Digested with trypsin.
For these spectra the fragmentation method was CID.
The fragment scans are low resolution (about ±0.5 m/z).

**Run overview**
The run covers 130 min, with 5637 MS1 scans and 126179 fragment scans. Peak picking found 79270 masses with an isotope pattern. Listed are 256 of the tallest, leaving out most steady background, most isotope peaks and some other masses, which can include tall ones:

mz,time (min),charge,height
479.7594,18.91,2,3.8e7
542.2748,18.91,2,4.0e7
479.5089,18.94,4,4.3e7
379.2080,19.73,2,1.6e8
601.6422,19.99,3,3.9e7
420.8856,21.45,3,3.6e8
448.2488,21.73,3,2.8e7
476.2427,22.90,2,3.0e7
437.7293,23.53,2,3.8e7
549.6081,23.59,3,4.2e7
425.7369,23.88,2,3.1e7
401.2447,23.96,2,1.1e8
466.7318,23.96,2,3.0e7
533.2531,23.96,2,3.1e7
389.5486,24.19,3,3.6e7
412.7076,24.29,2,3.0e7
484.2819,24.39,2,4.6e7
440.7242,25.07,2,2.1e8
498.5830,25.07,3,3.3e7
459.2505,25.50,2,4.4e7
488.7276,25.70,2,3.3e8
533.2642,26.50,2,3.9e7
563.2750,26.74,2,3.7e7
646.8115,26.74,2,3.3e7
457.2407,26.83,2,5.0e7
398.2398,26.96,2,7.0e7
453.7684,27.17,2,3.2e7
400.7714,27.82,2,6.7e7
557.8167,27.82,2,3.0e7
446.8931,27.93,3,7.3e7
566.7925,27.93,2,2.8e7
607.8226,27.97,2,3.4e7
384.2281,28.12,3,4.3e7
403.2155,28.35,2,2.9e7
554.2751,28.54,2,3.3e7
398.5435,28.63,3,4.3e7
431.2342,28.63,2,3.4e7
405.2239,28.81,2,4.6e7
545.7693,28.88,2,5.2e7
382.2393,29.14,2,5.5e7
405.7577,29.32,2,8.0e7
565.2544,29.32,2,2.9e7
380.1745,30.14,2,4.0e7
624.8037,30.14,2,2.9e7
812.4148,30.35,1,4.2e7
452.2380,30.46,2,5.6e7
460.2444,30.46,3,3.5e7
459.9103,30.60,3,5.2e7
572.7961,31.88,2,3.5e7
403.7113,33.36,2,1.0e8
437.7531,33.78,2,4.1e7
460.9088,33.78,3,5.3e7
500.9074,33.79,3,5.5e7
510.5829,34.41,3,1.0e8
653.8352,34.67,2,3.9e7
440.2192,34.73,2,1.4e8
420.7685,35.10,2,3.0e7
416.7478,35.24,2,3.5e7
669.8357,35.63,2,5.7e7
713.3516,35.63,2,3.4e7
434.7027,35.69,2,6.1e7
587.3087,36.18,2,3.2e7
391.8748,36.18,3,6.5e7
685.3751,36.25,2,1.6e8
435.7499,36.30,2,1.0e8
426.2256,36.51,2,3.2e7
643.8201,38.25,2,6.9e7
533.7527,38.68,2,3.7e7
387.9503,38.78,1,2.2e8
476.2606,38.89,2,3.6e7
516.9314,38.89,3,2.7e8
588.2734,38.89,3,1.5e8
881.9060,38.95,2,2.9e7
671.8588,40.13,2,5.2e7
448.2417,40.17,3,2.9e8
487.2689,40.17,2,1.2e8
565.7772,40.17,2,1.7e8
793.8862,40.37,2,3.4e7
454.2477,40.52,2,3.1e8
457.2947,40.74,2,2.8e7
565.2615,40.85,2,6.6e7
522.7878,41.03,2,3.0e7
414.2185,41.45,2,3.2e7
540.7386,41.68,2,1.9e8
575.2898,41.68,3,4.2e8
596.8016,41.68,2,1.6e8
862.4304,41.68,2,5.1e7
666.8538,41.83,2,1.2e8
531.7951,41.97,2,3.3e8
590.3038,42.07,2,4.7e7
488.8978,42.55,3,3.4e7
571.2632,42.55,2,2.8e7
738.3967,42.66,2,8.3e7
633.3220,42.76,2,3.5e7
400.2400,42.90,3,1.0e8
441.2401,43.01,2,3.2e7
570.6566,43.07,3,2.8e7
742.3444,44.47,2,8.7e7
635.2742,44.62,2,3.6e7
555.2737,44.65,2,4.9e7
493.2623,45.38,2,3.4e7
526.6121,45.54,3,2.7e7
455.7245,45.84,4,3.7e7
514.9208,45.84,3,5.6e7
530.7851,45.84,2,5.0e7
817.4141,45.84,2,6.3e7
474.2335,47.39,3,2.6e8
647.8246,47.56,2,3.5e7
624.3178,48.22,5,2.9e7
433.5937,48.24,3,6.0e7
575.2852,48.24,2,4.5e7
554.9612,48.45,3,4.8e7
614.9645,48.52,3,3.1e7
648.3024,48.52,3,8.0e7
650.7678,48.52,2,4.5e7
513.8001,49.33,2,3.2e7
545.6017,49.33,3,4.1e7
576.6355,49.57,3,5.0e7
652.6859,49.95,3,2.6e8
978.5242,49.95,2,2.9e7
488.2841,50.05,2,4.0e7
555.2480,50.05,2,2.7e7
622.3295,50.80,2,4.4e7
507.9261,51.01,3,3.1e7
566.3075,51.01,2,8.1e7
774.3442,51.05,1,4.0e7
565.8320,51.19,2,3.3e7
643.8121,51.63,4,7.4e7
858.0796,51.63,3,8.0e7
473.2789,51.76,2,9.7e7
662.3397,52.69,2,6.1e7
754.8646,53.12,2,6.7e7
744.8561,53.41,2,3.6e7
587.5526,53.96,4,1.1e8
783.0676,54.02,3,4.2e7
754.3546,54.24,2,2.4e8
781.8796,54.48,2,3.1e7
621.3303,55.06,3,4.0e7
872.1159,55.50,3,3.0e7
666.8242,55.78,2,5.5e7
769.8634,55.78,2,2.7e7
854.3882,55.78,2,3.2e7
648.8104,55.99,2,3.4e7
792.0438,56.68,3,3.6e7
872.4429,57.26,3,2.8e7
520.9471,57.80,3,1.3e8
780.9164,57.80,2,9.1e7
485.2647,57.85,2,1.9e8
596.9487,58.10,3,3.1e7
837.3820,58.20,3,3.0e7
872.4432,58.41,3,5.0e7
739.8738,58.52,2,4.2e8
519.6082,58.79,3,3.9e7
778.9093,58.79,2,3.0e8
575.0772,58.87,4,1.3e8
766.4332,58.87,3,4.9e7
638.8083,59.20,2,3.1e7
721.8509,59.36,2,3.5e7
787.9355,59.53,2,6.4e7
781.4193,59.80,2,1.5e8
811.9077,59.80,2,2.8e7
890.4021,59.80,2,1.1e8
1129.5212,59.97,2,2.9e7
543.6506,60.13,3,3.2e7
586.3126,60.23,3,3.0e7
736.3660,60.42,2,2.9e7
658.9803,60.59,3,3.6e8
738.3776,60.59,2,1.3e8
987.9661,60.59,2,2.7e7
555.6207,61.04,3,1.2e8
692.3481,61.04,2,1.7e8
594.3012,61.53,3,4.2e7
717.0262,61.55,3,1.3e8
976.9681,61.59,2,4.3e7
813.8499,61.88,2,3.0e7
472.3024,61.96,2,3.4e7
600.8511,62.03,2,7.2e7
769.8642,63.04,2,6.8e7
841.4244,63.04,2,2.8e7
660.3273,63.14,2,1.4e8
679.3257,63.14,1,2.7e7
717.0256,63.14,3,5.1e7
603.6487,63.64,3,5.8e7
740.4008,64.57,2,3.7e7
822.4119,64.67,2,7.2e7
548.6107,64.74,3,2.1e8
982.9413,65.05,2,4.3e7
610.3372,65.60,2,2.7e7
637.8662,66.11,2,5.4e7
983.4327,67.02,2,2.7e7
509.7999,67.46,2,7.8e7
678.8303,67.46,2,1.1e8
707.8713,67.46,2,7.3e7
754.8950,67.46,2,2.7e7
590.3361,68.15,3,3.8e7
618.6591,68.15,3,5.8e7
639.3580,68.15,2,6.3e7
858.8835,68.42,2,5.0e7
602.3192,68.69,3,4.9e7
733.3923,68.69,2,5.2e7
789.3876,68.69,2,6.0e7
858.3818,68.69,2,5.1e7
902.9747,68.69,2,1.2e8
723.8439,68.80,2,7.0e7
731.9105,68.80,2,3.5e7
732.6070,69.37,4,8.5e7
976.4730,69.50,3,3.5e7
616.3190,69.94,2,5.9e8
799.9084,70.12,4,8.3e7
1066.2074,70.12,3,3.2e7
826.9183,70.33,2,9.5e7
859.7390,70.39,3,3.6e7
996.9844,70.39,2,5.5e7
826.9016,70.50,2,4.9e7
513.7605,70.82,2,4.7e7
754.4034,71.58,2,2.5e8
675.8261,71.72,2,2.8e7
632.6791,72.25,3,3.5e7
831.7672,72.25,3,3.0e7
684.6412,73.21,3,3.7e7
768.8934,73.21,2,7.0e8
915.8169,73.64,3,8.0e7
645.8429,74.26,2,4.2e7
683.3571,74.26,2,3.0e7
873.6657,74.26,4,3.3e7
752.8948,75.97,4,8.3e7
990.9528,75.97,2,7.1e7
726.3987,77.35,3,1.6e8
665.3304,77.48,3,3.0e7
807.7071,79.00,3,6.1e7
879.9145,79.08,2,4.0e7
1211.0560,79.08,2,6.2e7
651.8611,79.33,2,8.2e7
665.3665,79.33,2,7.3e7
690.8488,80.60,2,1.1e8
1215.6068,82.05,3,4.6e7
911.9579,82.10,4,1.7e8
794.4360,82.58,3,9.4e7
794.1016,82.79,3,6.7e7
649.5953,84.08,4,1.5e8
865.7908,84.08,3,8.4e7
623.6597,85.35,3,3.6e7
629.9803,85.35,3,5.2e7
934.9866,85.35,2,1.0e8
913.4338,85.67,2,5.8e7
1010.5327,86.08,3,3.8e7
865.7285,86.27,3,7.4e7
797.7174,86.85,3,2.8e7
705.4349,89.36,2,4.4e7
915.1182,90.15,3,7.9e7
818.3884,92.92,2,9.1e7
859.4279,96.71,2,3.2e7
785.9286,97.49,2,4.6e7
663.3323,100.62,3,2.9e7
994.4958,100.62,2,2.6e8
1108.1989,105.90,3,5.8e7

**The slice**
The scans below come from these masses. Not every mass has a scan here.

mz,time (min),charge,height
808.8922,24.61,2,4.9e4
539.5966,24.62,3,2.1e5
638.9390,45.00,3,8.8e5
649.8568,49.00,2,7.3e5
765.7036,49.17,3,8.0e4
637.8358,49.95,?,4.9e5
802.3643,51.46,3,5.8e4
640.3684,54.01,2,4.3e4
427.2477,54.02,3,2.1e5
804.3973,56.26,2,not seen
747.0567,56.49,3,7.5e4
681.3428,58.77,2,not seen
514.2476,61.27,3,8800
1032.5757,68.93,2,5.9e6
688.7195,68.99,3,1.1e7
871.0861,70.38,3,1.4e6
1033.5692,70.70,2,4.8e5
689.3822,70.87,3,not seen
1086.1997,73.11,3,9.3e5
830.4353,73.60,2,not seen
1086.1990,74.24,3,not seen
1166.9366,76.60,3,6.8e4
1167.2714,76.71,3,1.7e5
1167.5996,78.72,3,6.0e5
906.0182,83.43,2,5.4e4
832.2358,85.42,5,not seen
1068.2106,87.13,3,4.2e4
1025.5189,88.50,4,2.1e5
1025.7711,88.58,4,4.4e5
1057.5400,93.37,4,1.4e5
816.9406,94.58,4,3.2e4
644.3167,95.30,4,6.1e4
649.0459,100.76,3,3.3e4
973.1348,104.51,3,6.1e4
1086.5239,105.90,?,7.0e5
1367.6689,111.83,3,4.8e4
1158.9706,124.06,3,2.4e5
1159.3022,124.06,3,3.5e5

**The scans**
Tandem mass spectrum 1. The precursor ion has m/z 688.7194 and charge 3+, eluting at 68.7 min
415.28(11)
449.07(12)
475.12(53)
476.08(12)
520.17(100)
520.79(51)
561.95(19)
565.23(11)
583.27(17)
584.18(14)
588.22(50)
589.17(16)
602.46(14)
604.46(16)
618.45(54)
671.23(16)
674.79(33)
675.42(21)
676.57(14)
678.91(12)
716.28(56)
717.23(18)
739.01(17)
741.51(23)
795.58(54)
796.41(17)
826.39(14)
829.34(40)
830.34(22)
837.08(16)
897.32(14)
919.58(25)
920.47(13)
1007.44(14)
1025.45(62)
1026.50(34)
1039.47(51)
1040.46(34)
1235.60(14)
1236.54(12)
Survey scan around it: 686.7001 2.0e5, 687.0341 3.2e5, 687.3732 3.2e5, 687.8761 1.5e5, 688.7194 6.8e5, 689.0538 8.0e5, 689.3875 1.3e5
Candidates:
* IIAATIENAQPILQIDNAR [99%]
Interpreted peaks:
y7²⁺	415.28
b9²⁺	449.07
y4	475.12
y4 13C	476.08
y9²⁺	520.17
b11²⁺	561.95
b6-H2O	565.23
b6	583.27
y5	588.22
y5 13C	589.17
b12²⁺	618.45
b13²⁺	674.79
y6	716.28
y6 13C	717.23
b14²⁺	739.01
y13²⁺	741.51
b15²⁺	795.58
b8	826.39
y7	829.34
y7 13C	830.34
b9	897.32
y17²⁺	919.58
b10-H2O	1007.44
b10	1025.45
b10 13C	1026.50
y9	1039.47
y9 13C	1040.46
b12	1235.60
b12 13C	1236.54

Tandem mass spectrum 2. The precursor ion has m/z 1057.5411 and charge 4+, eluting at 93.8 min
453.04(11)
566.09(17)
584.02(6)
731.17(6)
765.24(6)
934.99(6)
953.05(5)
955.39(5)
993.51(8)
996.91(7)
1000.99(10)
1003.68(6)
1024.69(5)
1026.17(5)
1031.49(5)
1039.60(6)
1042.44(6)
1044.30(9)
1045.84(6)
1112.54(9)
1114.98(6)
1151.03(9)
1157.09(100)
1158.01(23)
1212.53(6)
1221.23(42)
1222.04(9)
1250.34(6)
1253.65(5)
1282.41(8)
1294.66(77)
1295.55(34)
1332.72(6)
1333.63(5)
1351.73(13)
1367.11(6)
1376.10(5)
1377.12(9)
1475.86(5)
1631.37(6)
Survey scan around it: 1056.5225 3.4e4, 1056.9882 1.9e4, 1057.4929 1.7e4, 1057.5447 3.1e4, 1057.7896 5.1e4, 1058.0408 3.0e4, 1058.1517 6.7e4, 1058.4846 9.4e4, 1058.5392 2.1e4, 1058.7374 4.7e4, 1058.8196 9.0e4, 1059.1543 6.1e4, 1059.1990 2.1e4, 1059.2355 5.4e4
Candidates:
* KYSVWIGGSILASLSTFQQMWITKQEYDEAGPSIVHR selected as M+1 [45%]
Interpreted peaks:
y7	765.24
y29³⁺	1112.54
y31³⁺	1151.03
y33³⁺	1250.34
y21²⁺	1282.41
y22²⁺	1332.72
b36³⁺	1351.73
y23²⁺	1376.10
b14	1475.86
b28²⁺	1631.37

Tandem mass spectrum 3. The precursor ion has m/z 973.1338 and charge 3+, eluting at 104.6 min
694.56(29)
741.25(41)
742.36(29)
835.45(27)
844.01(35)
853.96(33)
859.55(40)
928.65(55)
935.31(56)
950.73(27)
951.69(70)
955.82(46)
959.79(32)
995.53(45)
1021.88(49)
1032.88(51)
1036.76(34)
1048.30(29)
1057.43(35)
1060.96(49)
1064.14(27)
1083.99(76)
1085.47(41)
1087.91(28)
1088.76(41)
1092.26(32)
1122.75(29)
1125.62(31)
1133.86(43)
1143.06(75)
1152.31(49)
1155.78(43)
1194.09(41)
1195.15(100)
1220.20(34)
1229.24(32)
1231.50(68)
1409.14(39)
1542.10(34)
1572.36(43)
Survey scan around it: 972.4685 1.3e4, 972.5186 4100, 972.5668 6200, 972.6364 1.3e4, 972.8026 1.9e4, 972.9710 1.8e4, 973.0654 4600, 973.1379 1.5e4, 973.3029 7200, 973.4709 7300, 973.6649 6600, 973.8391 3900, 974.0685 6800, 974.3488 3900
Candidates:
* TVGCVAGDEESYTVFKDLFDPIIQDR [70%]
Interpreted peaks:
y6	741.25
b16²⁺	844.01
y14²⁺	853.96
y15²⁺	935.31
b11	1048.30
y20²⁺ or b22²⁺	1194.09
y10	1231.50
y25²⁺	1409.14

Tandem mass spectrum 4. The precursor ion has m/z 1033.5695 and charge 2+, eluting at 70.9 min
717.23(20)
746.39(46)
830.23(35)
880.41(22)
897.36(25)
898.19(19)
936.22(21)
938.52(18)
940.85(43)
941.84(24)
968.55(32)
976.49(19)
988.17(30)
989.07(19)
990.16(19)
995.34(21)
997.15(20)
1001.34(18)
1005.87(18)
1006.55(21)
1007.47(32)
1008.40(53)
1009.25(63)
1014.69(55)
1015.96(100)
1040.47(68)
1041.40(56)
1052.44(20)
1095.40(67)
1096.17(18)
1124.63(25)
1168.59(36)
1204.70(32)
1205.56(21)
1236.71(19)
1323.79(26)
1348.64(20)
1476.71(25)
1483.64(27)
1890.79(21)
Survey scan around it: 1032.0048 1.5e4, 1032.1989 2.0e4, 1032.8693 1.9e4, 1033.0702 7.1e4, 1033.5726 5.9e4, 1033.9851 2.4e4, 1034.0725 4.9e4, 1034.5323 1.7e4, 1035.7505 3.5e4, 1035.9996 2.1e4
Candidates:
* IIAATIENAQPILQIDN[+0.9840]AR selected as M+1 [40%]
Interpreted peaks:
y6	717.23
y7	830.23
b9-NH3	880.41
b9	897.36
y18²⁺	976.49
b10-H2O	1007.47
b10-NH3	1008.40
y9	1040.47
y9 13C	1041.40
y10	1168.59
b13	1348.64
b14	1476.71
b18	1890.79

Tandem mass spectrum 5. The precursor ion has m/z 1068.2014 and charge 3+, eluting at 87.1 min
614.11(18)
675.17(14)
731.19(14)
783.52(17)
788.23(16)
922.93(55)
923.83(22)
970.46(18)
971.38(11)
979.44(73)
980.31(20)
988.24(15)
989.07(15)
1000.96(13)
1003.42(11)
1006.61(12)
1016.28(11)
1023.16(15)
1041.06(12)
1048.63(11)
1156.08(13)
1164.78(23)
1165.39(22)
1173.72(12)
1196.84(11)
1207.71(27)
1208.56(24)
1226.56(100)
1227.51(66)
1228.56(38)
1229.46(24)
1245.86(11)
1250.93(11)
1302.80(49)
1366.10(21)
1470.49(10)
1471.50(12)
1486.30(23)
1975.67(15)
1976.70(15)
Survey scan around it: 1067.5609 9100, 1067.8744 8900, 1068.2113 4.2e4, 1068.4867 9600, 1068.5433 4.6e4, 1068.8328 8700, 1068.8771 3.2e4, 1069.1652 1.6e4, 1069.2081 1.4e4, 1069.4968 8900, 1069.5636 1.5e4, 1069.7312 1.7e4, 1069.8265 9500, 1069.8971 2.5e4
Candidates:
* GYWASLDASTQTTHELTIPNN[+0.9840]LIGC[+57.0215]IIGR [20%]
* GYWASLDASTQ[+0.9840]TTHELTIPNNLIGC[+57.0215]IIGR [15%]
* GYWASLDASTQTTHELTIPNNLIGC[+57.0215]IIGR selected as M+1 [10%]
* GYWASLDASTQTTHELTIPN[+0.9840]NLIGC[+57.0215]IIGR [5%]
Interpreted peaks for the leading candidate:
y11²⁺	614.11
y6	675.17
y7	788.23
b17-H2O²⁺	922.93
b18-H2O²⁺	979.44
b18²⁺	988.24
y9	1016.28
b22²⁺	1207.71
b27²⁺	1486.30
b18	1975.67
b18 13C	1976.70

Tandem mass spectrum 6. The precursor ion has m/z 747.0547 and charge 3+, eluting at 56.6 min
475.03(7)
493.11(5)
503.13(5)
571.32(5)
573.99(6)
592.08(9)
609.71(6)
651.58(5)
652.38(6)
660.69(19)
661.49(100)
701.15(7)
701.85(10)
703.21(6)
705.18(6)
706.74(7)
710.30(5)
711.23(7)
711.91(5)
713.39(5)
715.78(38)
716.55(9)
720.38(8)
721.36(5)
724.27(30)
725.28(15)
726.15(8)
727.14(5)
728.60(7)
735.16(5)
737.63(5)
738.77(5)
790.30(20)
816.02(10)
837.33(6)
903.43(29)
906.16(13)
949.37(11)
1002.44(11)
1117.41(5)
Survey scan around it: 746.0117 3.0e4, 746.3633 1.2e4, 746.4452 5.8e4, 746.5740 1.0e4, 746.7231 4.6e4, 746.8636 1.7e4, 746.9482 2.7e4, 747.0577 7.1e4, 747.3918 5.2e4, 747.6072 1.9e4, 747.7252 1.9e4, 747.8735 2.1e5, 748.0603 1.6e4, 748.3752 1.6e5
Candidates: unknown

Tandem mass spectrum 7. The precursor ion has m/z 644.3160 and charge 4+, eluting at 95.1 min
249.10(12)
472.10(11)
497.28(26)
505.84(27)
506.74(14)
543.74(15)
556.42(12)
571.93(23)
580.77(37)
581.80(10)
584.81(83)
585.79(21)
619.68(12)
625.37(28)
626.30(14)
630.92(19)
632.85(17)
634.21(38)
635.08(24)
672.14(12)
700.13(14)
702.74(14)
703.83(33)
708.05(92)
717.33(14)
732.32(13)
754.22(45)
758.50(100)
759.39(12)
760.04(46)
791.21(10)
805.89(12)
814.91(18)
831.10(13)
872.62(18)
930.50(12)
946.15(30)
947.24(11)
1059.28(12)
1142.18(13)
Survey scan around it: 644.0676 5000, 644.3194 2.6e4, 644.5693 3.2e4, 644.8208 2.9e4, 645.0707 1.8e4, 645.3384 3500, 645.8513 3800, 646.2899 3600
Candidates:
* FMEYEMDLTFVGVVGMLDPPRK [90%]
Interpreted peaks:
y4²⁺	249.10
y4	497.28
y15³⁺	543.74
y10²⁺	556.42
b9²⁺	580.77
y11²⁺	584.81
y12²⁺	634.21
a5	672.14
b5	700.13
b11²⁺	703.83
y13²⁺	708.05
b12²⁺	732.32
y14²⁺	758.50
y15-H2O²⁺	805.89
y15²⁺	814.91
b6 or b14²⁺	831.10
y16²⁺	872.62
b7	946.15
b7 13C	947.24
b8	1059.28

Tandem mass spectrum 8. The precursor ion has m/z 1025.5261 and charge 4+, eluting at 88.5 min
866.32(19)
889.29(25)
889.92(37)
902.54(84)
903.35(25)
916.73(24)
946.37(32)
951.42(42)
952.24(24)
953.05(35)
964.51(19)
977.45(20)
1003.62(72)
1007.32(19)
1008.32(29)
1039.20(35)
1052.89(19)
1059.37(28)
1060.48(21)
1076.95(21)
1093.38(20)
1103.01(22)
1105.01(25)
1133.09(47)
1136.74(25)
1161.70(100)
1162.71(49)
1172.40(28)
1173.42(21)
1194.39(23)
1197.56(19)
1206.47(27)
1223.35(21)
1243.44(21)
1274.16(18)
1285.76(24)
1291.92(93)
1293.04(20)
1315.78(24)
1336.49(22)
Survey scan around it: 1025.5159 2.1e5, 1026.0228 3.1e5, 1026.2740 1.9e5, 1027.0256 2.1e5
Candidates:
* LLYEC[+57.0215]NPVAYIIEQAGGMATTGTQPVLDVKPESIHQR [90%]
Interpreted peaks:
y7	866.32
y16²⁺	902.54
y17²⁺	953.05
y18²⁺	1003.62
y19²⁺	1039.20
y21²⁺	1133.09
y22²⁺	1161.70
b10-NH3	1206.47
b24²⁺ or y35³⁺	1291.92
b11	1336.49

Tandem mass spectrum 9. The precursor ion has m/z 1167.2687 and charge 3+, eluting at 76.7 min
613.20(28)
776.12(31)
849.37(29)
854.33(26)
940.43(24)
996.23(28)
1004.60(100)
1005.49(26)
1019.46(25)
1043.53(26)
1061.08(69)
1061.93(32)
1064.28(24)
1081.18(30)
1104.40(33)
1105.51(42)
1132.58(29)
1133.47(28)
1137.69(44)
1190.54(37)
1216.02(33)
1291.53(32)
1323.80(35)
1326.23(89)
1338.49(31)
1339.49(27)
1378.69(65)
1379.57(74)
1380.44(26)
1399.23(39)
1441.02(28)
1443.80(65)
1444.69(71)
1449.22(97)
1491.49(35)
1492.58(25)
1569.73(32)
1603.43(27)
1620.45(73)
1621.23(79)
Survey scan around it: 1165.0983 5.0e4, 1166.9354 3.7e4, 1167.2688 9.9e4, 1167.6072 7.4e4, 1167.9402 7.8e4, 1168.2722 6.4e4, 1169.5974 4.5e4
Candidates:
* SFQHLLQTLNRPDSELQLSTGNGLFVNNDLK selected as M+1 [90%]
Interpreted peaks:
b5	613.20
b13²⁺	776.12
y7	849.37
b7	854.33
b16²⁺	940.43
b17-NH3²⁺	996.23
b17²⁺	1004.60
y9	1019.46
b18²⁺	1061.08
y20²⁺	1081.18
b19²⁺	1104.40
y11	1190.54
y22²⁺	1216.02
y12	1291.53
b11	1338.49
b11 13C	1339.49
y13	1378.69
b25²⁺	1399.23
y26²⁺	1443.80
b26²⁺	1449.22
y14	1491.49
y14 13C	1492.58
b29²⁺	1620.45

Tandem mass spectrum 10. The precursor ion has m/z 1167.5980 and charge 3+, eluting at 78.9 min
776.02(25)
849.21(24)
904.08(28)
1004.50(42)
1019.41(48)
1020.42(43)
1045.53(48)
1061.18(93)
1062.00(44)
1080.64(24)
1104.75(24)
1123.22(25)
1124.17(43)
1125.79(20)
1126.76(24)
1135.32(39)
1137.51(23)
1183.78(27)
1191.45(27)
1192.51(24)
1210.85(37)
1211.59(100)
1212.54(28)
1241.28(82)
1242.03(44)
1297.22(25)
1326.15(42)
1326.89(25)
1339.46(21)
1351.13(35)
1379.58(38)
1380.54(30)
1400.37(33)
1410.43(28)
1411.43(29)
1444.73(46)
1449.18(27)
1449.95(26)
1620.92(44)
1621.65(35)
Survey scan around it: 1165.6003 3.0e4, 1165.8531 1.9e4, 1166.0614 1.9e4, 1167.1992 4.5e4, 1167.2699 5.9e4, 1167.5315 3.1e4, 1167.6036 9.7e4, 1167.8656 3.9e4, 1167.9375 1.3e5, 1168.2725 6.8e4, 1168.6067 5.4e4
Candidates:
* SFQHLLQTLNRPDSELQLSTGN[+0.9840]GLFVNNDLK selected as M+1 [75%]
* SFQHLLQTLNRPDSELQLSTGN[+0.9840]GLFVNN[+0.9840]DLK [5%]
* SFQHLLQTLNRPDSELQLSTGN[+0.9840]GLFVN[+0.9840]NDLK [5%]
Interpreted peaks for the leading candidate:
b13²⁺	776.02
y7 or y23³⁺	849.21
b17²⁺	1004.50
y9	1019.41
b18²⁺	1061.18
b19²⁺	1104.75
b21²⁺	1183.78
y11	1191.45
y11 13C	1192.51
b22²⁺	1241.28
b24²⁺	1326.15
y13	1379.58
y13 13C	1380.54
y26²⁺	1444.73
b26²⁺	1449.18
b29²⁺ or y15	1620.92

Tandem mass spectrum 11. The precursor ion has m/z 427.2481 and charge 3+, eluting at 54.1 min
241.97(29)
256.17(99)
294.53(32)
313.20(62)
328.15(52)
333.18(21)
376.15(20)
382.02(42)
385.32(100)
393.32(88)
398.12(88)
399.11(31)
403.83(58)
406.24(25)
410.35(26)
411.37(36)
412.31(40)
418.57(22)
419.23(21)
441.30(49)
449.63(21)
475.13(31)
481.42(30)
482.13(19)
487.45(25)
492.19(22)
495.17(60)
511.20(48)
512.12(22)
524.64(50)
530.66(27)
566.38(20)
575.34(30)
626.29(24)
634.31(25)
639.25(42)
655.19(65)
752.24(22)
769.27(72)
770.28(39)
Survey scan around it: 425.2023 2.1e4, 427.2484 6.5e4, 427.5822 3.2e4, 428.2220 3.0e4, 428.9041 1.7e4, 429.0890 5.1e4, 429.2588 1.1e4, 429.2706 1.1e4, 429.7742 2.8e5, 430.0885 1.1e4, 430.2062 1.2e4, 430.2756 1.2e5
Candidates:
* RQLLNC[+57.0215]LHII [99%]
Interpreted peaks:
b4²⁺	256.17
b5²⁺	313.20
y5²⁺	328.15
y3	382.02
y6²⁺	385.32
b6²⁺	393.32
b3	398.12
b3 13C	399.11
b7²⁺	449.63
y4	495.17
b4	511.20
b4 13C	512.12
y5	655.19
y6-NH3	752.24
y6	769.27
y6 13C	770.28

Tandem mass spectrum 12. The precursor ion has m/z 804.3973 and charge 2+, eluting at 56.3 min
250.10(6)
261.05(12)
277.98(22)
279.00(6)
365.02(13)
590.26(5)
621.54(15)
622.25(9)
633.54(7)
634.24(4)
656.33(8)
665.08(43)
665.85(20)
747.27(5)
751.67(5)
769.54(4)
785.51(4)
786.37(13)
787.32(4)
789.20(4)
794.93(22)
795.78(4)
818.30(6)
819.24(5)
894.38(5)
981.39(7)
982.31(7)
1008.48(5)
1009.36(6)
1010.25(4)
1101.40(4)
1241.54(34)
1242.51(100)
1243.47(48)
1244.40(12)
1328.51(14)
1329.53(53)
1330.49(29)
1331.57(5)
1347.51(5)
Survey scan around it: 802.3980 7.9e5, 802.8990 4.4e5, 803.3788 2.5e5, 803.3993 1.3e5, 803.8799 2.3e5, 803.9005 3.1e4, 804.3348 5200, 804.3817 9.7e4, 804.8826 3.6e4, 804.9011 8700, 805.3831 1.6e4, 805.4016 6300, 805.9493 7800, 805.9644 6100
Candidates:
* DYSQPTAAATVQDIK [35%]
Interpreted peaks:
b2-H2O	261.05
y12²⁺	621.54
y13-H2O²⁺	656.33
y13²⁺	665.08
y12	1242.51
y12 13C	1243.47
y13	1329.53

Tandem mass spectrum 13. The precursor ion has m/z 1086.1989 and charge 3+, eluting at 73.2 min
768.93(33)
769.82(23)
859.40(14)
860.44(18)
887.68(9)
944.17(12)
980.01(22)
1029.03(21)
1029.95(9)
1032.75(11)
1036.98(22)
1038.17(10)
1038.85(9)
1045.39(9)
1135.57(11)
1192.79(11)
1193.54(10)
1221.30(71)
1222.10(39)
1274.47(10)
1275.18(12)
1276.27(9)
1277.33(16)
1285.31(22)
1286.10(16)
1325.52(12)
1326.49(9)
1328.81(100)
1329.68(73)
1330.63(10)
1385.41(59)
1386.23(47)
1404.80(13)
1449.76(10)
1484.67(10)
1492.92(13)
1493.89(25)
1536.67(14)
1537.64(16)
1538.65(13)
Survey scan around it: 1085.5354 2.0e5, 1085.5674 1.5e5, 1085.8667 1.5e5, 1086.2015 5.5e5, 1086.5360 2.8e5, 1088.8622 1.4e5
Candidates:
* AAQSQ[+0.9840]LSQGDLVVAIDGVNTDTMTHLEAQNK selected as M+1 [50%]
* AAQSQLSQGDLVVAIDGVNTDTMTHLEAQ[+0.9840]NK selected as M+1 [30%]
Interpreted peaks for the leading candidate:
y16²⁺	887.68
y17²⁺	944.17
y19²⁺	1029.03
y29³⁺	1038.85
y21²⁺	1135.57
y22²⁺	1192.79
y23²⁺	1221.30
y24²⁺	1285.31
y25²⁺	1328.81
y26²⁺	1385.41
y27²⁺	1449.76

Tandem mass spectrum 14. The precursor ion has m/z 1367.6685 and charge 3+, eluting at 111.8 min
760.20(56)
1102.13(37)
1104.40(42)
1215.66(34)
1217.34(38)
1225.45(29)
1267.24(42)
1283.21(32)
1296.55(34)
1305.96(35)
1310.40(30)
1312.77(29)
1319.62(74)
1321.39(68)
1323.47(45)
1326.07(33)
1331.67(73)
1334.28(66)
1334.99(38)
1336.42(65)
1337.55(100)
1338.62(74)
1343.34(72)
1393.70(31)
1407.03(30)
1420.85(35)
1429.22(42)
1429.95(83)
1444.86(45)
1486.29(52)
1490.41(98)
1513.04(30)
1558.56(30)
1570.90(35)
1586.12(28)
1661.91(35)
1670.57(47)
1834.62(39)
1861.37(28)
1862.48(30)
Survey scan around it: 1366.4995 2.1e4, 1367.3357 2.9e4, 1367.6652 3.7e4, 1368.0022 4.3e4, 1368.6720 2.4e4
Candidates:
* DYVSQFESSSLGQQLNLN[+0.9840]LLENWDTLGSTVSQLQER selected as M+1 [30%]
* DYVSQFESSSLGQ[+0.9840]QLNLNLLENWDTLGSTVSQLQER selected as M+1 [25%]
Interpreted peaks for the leading candidate:
y6	760.20
y10	1104.40
y11	1217.34
b11-H2O	1225.45
b23²⁺	1334.28
y23²⁺	1336.42
y25²⁺	1429.22
b28²⁺	1570.90
b30-H2O²⁺	1661.91
b30²⁺	1670.57
b33²⁺	1834.62

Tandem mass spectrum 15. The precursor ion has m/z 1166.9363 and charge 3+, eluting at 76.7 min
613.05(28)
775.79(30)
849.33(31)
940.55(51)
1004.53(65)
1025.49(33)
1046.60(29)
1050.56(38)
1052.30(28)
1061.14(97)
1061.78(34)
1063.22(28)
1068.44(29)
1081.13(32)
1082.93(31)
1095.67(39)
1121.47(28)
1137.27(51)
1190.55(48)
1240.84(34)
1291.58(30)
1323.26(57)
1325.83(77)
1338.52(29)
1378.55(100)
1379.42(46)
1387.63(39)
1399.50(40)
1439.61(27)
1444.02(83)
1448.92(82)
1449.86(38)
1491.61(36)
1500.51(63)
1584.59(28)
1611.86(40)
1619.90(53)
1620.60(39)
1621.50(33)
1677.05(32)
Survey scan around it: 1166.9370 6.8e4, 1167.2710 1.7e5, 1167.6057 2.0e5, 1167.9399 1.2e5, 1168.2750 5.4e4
Candidates:
* SFQHLLQTLNRPDSELQLSTGNGLFVNNDLK [99%]
Interpreted peaks:
b5	613.05
b13²⁺	775.79
y7	849.33
b16²⁺	940.55
b17²⁺	1004.53
y28³⁺	1046.60
b18-H2O²⁺	1052.30
b18²⁺	1061.14
b9	1068.44
y20²⁺	1081.13
y11	1190.55
b22²⁺	1240.84
y12	1291.58
y24²⁺	1323.26
b24²⁺	1325.83
b11	1338.52
y13	1378.55
y13 13C	1379.42
y25²⁺	1387.63
b25²⁺	1399.50
b26-H2O²⁺	1439.61
y26²⁺	1444.02
b26²⁺	1448.92
y14	1491.61
y27²⁺	1500.51
y15	1619.90
b29²⁺	1620.60
b30²⁺	1677.05

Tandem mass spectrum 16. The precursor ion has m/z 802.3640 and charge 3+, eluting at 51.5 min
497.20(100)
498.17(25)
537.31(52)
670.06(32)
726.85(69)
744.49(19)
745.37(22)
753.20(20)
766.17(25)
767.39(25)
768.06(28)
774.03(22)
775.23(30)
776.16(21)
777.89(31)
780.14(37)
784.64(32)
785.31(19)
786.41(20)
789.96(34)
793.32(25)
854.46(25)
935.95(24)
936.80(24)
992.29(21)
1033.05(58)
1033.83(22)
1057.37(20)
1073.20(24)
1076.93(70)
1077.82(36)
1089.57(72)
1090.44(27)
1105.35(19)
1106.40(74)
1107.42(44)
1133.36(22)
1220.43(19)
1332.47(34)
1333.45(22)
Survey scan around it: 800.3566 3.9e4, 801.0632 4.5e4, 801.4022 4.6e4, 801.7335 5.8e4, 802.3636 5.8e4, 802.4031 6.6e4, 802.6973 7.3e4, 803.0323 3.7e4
Candidates:
* NILGHYVGSFEDPYHTHC[+57.0215]MK [90%]
Interpreted peaks:
y8²⁺ or y13³⁺	537.31
y16³⁺	670.06
y18³⁺	726.85
y14²⁺ or b8	854.46
y15²⁺	935.95
y17²⁺	1033.05
y8	1073.20
y18²⁺	1089.57
b12	1332.47
b12 13C	1333.45

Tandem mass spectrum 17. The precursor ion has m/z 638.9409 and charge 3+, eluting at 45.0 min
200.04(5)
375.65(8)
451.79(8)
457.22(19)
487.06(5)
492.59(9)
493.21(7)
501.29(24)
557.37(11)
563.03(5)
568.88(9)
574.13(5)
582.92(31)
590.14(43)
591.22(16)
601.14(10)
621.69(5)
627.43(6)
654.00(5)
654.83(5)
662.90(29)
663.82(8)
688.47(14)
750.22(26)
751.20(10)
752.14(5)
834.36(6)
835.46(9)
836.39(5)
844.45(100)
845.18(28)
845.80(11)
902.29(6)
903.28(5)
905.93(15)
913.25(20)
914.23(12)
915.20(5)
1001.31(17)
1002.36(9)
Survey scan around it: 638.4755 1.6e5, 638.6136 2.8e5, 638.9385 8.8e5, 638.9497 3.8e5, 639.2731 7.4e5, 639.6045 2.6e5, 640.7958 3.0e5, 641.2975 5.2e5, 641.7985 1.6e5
Candidates:
* FVFHNEQVYC[+57.0215]PDC[+57.0215]AK selected as M+1 [65%]
* FVFHN[+0.9840]EQVYC[+57.0215]PDC[+57.0215]AK [10%]
* FVFHNEQ[+0.9840]VYC[+57.0215]PDC[+57.0215]AK [5%]
Interpreted peaks for the leading candidate:
y2-H2O	200.04
y6²⁺	375.65
b7²⁺	451.79
y7²⁺	457.22
b8-NH3²⁺ or b8-H2O²⁺	492.59
y4	493.21
b8²⁺	501.29
b9²⁺	582.92
y5	590.14
y5 13C	591.22
b10²⁺	662.90
y6	750.22
y6 13C	751.20
y13²⁺	834.36
b7	902.29
b7 13C	903.28
y7	913.25
y7 13C	914.23
b8	1001.31
b8 13C	1002.36

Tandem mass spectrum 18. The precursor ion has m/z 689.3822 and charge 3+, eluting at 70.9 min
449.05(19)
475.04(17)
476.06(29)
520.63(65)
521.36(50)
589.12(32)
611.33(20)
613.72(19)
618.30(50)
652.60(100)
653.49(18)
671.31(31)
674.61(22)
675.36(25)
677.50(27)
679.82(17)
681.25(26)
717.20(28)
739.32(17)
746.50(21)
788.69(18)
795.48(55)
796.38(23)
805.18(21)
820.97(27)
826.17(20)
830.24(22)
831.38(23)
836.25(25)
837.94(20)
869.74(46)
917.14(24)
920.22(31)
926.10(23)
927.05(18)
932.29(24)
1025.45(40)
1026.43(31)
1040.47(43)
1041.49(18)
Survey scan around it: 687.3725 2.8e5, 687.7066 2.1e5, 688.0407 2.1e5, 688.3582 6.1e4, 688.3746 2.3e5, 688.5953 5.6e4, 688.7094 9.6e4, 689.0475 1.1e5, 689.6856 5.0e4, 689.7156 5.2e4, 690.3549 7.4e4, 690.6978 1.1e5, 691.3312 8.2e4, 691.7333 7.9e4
Candidates:
* IIAATIENAQPILQIDN[+0.9840]AR selected as M+1 [50%]
Interpreted peaks:
b9²⁺	449.05
y4	476.06
y9²⁺	520.63
y5	589.12
y11-H2O²⁺	611.33
b12²⁺	618.30
y12²⁺	677.50
y6	717.20
b14²⁺	739.32
b15²⁺	795.48
y7	830.24
y17²⁺	920.22
b10	1025.45
b10 13C	1026.43
y9	1040.47
y9 13C	1041.49

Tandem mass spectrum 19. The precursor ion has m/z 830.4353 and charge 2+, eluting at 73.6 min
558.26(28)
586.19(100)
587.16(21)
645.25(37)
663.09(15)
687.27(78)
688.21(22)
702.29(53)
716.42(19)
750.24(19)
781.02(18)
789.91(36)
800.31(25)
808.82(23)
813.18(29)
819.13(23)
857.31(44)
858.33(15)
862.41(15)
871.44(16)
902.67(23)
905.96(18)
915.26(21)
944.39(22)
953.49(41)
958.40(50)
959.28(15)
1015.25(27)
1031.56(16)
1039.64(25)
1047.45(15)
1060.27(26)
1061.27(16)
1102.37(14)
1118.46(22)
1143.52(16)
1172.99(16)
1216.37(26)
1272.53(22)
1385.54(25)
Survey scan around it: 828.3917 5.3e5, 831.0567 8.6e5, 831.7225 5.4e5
Candidates:
* EVAELAECIGSGLIQK [99%]
Interpreted peaks:
y5	558.26
y6	645.25
y7	702.29
y14²⁺	716.42
b9	958.40
b9 13C	959.28
b10	1015.25
y10	1047.45
b11	1102.37
y11	1118.46
b13	1272.53
b14	1385.54

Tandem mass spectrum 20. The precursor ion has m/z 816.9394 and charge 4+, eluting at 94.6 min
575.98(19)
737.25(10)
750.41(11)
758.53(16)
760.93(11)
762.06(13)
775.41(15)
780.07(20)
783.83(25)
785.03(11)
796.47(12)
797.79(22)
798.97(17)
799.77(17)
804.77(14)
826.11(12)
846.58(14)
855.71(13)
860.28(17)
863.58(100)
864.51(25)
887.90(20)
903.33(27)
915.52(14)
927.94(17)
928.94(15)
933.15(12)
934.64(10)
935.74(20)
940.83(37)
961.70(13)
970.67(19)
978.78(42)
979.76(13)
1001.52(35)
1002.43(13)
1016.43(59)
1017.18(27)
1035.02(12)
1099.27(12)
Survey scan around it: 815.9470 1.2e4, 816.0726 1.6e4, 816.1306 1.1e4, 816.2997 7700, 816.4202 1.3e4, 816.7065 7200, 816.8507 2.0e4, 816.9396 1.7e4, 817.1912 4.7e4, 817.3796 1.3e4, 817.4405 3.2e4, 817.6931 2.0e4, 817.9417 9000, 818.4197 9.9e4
Candidates:
* AFLLIEDLTGSCFEPLPQGLLLHELPDRK [90%]
Interpreted peaks:
y15²⁺	863.58
b8	915.52
y16²⁺	927.94
y25³⁺	940.83
y26³⁺	978.78
y17²⁺	1001.52

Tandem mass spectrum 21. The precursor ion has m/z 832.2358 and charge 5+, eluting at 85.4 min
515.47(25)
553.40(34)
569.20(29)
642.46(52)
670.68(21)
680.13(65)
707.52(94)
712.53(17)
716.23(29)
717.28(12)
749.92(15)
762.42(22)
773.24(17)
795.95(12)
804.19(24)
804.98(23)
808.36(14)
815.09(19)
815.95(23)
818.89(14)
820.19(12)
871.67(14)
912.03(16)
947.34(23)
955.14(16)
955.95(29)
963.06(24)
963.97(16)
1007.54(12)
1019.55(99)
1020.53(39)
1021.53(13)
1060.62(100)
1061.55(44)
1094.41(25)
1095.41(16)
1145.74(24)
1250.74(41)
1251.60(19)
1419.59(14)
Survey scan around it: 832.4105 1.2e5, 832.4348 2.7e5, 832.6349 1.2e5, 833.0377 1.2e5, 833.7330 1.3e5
Candidates:
* RYRGEEEPFHSVGLPIGLPLSSVIPYTHFDVQFLEK [90%]
Interpreted peaks:
b18³⁺	680.13
y18³⁺	707.52
b19³⁺	712.53
y12²⁺	762.42
b22³⁺	808.36
y13²⁺	818.89
y15²⁺	912.03
b17²⁺	963.06
y8-H2O	1007.54
b18²⁺	1019.55
y18²⁺	1060.62
y20²⁺	1145.74
y22²⁺	1250.74

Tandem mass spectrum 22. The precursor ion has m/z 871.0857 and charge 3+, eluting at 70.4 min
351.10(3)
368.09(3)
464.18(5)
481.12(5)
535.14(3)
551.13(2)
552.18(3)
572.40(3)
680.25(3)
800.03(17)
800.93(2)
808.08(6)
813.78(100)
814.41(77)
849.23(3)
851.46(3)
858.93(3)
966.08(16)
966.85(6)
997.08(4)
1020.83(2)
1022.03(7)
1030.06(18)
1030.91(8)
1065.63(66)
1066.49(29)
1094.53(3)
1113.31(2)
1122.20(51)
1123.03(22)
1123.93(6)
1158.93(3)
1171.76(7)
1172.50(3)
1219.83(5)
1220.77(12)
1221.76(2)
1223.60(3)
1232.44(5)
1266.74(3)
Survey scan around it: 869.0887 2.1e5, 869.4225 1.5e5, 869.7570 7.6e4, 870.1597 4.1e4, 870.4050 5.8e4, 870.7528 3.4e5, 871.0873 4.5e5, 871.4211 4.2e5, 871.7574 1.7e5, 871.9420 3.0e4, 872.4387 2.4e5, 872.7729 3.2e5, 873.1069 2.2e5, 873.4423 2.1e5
Candidates:
* GNPVIAQWEEVEDASEEAPLRDR selected as M+1 [90%]
Interpreted peaks:
b4-NH3	351.10
b4	368.09
b5-NH3	464.18
b5	481.12
b6	552.18
y10²⁺	572.40
b7	680.25
b15²⁺ or y21³⁺	813.78
y16²⁺	966.08
y17²⁺	1030.06
y18²⁺	1065.63
y19²⁺	1122.20
y20²⁺	1171.76
b11	1223.60

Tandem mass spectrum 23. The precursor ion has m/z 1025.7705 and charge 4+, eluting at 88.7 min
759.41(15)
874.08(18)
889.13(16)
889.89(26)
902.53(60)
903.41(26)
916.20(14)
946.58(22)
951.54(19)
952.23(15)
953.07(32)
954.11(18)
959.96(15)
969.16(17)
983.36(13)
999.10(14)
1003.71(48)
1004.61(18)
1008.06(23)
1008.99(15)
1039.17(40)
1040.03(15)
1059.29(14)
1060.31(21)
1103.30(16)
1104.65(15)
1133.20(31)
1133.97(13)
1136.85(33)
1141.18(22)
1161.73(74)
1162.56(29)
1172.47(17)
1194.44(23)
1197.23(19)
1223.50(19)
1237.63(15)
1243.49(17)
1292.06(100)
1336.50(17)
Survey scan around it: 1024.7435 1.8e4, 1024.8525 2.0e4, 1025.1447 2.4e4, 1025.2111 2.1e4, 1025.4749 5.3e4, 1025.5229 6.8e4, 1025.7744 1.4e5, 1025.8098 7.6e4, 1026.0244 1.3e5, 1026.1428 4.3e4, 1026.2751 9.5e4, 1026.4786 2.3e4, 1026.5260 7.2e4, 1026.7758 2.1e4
Candidates:
* LLYEC[+57.0215]NPVAYIIEQAGGMATTGTQPVLDVKPESIHQR selected as M+1 [80%]
Interpreted peaks:
y13²⁺	759.41
y15²⁺	874.08
y16²⁺	902.53
y17²⁺	953.07
y18²⁺	1003.71
y19²⁺	1039.17
b9	1060.31
y20²⁺	1104.65
y21²⁺	1133.20
y22²⁺	1161.73
y33³⁺	1194.44
y23²⁺	1197.23
b10	1223.50
b24²⁺ or y35³⁺	1292.06
b11	1336.50

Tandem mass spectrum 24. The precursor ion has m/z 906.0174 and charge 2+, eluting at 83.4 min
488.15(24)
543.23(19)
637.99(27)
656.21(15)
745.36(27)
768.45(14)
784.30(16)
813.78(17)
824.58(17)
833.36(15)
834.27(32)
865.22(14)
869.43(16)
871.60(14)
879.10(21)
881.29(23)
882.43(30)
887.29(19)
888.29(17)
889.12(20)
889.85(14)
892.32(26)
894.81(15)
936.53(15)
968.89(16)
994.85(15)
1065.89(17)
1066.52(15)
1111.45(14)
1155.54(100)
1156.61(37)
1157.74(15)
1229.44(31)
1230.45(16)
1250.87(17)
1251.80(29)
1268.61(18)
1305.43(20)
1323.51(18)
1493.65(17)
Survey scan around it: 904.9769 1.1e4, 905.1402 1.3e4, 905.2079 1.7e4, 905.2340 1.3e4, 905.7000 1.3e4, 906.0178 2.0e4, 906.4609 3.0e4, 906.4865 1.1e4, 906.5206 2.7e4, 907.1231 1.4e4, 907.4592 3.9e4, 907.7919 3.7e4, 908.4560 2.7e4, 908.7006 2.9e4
Candidates:
* AITQELPSLLGSIGLGKN [85%]
Interpreted peaks:
y5	488.15
b5	543.23
b6	656.21
y8	745.36
y16²⁺	813.78
b9-NH3	936.53
b10	1066.52
y12	1155.54
y12 13C	1156.61
y13	1268.61
b13	1323.51
b15	1493.65

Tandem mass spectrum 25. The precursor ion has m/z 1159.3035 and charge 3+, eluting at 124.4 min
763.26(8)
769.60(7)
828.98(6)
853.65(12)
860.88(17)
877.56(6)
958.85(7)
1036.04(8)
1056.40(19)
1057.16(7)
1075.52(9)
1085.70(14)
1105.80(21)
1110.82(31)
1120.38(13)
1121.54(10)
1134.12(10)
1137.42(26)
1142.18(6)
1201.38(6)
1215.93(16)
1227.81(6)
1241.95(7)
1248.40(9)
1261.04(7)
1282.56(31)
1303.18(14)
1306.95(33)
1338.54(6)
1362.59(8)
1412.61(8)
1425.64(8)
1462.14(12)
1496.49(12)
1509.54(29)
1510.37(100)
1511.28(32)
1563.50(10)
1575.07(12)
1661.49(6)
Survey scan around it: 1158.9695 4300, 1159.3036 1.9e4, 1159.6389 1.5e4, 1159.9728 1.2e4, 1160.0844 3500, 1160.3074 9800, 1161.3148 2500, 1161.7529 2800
Candidates:
* VPLFPVFDLSYFIVSIIYLKYEPGAVELSR selected as M+1 [10%]
* VPLFPVFDLSYFIVSIIYLKYEPGAVELSR[+0.9840] [10%]
* VPLFPVFDLSYFIVSILYLKYEPGAVELSR[+0.9840] [10%]
Interpreted peaks for the leading candidate:
y10	1120.38
y10 13C	1121.54
y11	1248.40
y23²⁺	1338.54
b12	1425.64
y26²⁺	1509.54

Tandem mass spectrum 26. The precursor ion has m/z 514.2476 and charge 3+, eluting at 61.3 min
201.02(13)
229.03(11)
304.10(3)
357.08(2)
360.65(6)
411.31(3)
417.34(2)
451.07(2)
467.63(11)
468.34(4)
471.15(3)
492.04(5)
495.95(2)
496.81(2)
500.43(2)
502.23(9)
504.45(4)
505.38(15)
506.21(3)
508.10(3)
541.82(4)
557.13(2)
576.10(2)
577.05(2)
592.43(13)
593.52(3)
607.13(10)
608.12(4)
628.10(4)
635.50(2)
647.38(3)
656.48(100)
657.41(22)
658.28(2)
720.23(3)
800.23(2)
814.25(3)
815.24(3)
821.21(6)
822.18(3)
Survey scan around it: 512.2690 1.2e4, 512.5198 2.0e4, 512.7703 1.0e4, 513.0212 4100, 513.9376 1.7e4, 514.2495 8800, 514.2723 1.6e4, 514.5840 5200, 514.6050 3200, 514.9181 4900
Candidates:
* VDSSN[+0.9840]GFLIDGYPR [80%]
Interpreted peaks:
b9²⁺	467.63
y4	492.04
y5	607.13
y5 13C	608.12
y6	720.23
b8	821.21
b8 13C	822.18

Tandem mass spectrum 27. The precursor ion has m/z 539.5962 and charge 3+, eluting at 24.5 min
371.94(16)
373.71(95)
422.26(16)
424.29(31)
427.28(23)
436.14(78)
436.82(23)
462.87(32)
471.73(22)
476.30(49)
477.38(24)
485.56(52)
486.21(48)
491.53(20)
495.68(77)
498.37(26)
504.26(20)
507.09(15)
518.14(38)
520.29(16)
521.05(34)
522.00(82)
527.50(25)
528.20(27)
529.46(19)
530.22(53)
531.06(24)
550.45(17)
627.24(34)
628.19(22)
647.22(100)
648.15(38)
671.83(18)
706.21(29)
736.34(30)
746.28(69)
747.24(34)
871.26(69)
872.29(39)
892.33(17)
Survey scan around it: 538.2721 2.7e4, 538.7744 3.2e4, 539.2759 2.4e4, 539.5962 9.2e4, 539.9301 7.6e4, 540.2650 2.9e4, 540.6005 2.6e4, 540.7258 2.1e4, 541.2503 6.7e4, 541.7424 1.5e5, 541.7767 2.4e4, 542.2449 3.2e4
Candidates:
* VRELEN[+0.9840]EVENEQK [95%]
Interpreted peaks:
b6²⁺	371.94
y6²⁺	373.71
b7-H2O²⁺	427.28
b7²⁺	436.14
b8²⁺	485.56
y8²⁺	495.68
y4	518.14
b9²⁺	550.45
b5	627.24
y5	647.22
y5 13C	648.15
b11²⁺	671.83
y6	746.28
y6 13C	747.24
b7	871.26
b7 13C	872.29

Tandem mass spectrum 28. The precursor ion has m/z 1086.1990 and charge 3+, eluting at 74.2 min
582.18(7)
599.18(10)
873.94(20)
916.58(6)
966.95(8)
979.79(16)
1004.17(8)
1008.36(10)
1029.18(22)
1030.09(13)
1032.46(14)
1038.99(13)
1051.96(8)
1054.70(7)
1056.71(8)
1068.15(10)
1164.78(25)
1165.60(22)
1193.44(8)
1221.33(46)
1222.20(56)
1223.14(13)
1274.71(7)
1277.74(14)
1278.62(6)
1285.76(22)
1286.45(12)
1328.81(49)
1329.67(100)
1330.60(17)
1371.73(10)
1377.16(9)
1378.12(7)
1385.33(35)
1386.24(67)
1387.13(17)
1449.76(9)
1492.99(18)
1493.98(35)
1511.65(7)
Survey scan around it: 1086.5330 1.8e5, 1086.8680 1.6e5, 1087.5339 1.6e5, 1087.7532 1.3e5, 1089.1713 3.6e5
Candidates:
* AAQSQLSQGDLVVAIDGVN[+0.9840]TDTMTHLEAQNK selected as M+1 [75%]
* AAQSQLSQGDLVVAIDGVNTDTMTHLEAQ[+0.9840]NK selected as M+1 [15%]
Interpreted peaks for the leading candidate:
b6-NH3	582.18
b6	599.18
y27³⁺	966.95
y18²⁺	979.79
y22²⁺	1193.44
y23²⁺	1221.33
b25²⁺	1277.74
y24²⁺	1285.76
y25²⁺	1328.81
y12-NH3	1371.73
y26-NH3²⁺ or y26-H2O²⁺	1377.16
y26²⁺	1385.33
y27²⁺	1449.76
y28²⁺	1492.99

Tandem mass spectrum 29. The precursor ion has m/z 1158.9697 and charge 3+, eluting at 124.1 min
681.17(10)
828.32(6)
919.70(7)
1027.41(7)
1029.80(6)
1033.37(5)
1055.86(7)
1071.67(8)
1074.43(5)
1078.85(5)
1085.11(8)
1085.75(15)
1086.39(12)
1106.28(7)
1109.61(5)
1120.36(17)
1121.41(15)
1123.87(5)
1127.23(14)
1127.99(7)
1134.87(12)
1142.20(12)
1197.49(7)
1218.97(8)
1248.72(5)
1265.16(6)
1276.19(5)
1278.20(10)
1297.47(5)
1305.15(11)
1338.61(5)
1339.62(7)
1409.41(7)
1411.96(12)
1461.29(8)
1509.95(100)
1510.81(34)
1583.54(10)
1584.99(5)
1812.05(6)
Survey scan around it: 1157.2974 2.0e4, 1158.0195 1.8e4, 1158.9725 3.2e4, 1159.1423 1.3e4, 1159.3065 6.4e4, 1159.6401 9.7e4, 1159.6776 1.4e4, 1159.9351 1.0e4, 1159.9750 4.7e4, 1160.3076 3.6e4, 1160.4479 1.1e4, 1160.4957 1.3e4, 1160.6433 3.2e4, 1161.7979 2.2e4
Candidates:
* VPLFPVFDLSYFIVSIIYLKYEPGAVELSR [60%]
* VPLFPVFDLSYFIVSILYLKYEPGAVELSR [30%]
Leucine and isoleucine cannot be told apart here.
Interpreted peaks for the leading candidate:
y8	828.32
y10	1120.36
y10 13C	1121.41
y11	1248.72
y23²⁺	1338.61
y24²⁺	1411.96
y25²⁺	1461.29
y26²⁺	1509.95
y27²⁺	1583.54

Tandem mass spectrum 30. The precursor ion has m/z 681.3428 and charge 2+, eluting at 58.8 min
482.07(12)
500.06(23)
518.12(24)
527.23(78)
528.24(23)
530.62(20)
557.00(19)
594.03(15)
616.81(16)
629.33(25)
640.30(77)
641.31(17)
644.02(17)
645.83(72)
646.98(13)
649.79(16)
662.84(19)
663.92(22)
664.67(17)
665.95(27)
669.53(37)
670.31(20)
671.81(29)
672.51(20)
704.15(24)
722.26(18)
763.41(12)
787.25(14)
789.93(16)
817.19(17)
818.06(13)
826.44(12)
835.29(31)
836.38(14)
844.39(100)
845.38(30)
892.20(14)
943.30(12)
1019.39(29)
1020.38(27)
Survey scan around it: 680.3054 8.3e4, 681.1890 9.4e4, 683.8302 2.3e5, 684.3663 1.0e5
Candidates:
* EGCEVGFIPSPVK [99%]
Interpreted peaks:
b5-H2O	500.06
b5	518.12
y5	527.23
y5 13C	528.24
y12²⁺	616.81
y6	640.30
y6 13C	641.31
precursor-H2O²⁺	672.51
b7-H2O	704.15
b7	722.26
b8-H2O	817.19
y8-H2O	826.44
b8	835.29
b8 13C	836.38
y8	844.39
y8 13C	845.38
b10	1019.39

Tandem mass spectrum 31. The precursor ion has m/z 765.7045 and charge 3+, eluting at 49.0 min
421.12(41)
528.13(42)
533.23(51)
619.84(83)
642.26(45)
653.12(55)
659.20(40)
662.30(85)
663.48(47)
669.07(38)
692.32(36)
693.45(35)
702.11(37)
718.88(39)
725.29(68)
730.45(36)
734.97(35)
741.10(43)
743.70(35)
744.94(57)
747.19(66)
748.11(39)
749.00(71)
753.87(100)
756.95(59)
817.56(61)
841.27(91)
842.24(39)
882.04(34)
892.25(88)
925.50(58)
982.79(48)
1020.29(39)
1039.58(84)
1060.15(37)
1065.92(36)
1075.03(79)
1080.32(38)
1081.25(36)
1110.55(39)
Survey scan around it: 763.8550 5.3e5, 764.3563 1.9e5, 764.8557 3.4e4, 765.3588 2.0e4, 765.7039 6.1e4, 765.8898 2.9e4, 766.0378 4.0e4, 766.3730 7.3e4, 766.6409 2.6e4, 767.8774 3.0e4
Candidates:
* KWNVLETQSETSETESDIAK [99%]
Interpreted peaks:
b4	528.13
y5	533.23
b11²⁺	659.20
y6	662.30
y6 13C	663.48
b12²⁺	702.11
b14²⁺	817.56
b15²⁺	882.04
y8	892.25
b16²⁺	925.50
b17²⁺	982.79
b18²⁺	1039.58
b19²⁺	1075.03
y10	1080.32

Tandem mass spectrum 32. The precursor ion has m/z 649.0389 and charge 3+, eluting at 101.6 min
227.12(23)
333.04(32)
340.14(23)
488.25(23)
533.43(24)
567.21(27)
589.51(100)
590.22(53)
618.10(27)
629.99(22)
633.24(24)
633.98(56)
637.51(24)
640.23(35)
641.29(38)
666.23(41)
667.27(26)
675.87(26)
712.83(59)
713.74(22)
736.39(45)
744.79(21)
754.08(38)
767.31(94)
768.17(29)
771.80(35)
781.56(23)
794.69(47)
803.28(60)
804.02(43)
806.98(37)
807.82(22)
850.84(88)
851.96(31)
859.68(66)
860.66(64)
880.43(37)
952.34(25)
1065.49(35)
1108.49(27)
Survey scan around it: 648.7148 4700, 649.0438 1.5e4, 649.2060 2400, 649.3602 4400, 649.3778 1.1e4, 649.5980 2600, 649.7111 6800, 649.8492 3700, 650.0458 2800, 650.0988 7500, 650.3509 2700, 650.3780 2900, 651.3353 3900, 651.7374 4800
Candidates:
* LLIVSN[+0.9840]PVDILTYVAWK [75%]
* LIIVSN[+0.9840]PVDILTYVAWK [25%]
Leucine and isoleucine cannot be told apart here.
Interpreted peaks for the leading candidate:
b2	227.12
y2	333.04
b3	340.14
y8-H2O²⁺	488.25
b10²⁺	533.43
b11²⁺	589.51
b12²⁺	640.23
b6	641.29
y5	666.23
b13-H2O²⁺	712.83
y13-H2O²⁺	744.79
y13²⁺	754.08
y6	767.31
y6 13C	768.17
b14²⁺	771.80
y14²⁺	803.28
b15²⁺	806.98
y15²⁺	859.68
y7	880.43
b9	952.34
b10	1065.49
y9	1108.49

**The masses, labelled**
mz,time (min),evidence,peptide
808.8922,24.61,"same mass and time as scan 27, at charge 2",VRELEN[+0.9840]EVENEQK
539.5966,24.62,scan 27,VRELEN[+0.9840]EVENEQK
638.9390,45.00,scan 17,FVFHNEQVYC[+57.0215]PDC[+57.0215]AK selected as M+1 (uncertain)
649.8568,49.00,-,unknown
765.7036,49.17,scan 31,KWNVLETQSETSETESDIAK
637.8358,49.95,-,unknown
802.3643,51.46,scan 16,NILGHYVGSFEDPYHTHC[+57.0215]MK
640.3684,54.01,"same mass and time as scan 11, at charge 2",RQLLNC[+57.0215]LHII
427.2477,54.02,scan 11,RQLLNC[+57.0215]LHII
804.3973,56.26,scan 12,DYSQPTAAATVQDIK (only a guess)
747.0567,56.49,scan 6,unknown
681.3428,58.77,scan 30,EGCEVGFIPSPVK
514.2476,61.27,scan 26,VDSSN[+0.9840]GFLIDGYPR (uncertain)
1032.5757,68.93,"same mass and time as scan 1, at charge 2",IIAATIENAQPILQIDNAR
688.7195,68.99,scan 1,IIAATIENAQPILQIDNAR
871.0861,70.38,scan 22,GNPVIAQWEEVEDASEEAPLRDR selected as M+1
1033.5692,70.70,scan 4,IIAATIENAQPILQIDN[+0.9840]AR selected as M+1 (only a guess)
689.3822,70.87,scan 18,IIAATIENAQPILQIDN[+0.9840]AR selected as M+1 (only a guess)
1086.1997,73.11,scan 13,AAQSQ[+0.9840]LSQGDLVVAIDGVNTDTMTHLEAQNK selected as M+1 (only a guess)
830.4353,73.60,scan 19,EVAELAECIGSGLIQK
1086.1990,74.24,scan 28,AAQSQLSQGDLVVAIDGVN[+0.9840]TDTMTHLEAQNK selected as M+1 (uncertain)
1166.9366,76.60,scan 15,SFQHLLQTLNRPDSELQLSTGNGLFVNNDLK
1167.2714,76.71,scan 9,SFQHLLQTLNRPDSELQLSTGNGLFVNNDLK selected as M+1
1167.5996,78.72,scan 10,SFQHLLQTLNRPDSELQLSTGN[+0.9840]GLFVNNDLK selected as M+1 (modification uncertain)
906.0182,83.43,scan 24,AITQELPSLLGSIGLGKN
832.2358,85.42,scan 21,RYRGEEEPFHSVGLPIGLPLSSVIPYTHFDVQFLEK
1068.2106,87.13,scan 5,GYWASLDASTQTTHELTIPNN[+0.9840]LIGC[+57.0215]IIGR (only a guess)
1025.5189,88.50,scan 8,LLYEC[+57.0215]NPVAYIIEQAGGMATTGTQPVLDVKPESIHQR
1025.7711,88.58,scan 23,LLYEC[+57.0215]NPVAYIIEQAGGMATTGTQPVLDVKPESIHQR selected as M+1 (uncertain)
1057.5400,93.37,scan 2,KYSVWIGGSILASLSTFQQMWITKQEYDEAGPSIVHR selected as M+1 (only a guess)
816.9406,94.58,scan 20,AFLLIEDLTGSCFEPLPQGLLLHELPDRK
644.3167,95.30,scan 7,FMEYEMDLTFVGVVGMLDPPRK
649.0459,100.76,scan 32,LLIVSN[+0.9840]PVDILTYVAWK (I or L uncertain)
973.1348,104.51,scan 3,TVGCVAGDEESYTVFKDLFDPIIQDR (uncertain)
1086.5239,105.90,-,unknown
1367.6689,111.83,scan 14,DYVSQFESSSLGQQLNLN[+0.9840]LLENWDTLGSTVSQLQER selected as M+1 (only a guess)
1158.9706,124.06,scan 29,VPLFPVFDLSYFIVSIIYLKYEPGAVELSR (I or L uncertain)
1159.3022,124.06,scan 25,VPLFPVFDLSYFIVSIIYLKYEPGAVELSR selected as M+1 (only a guess)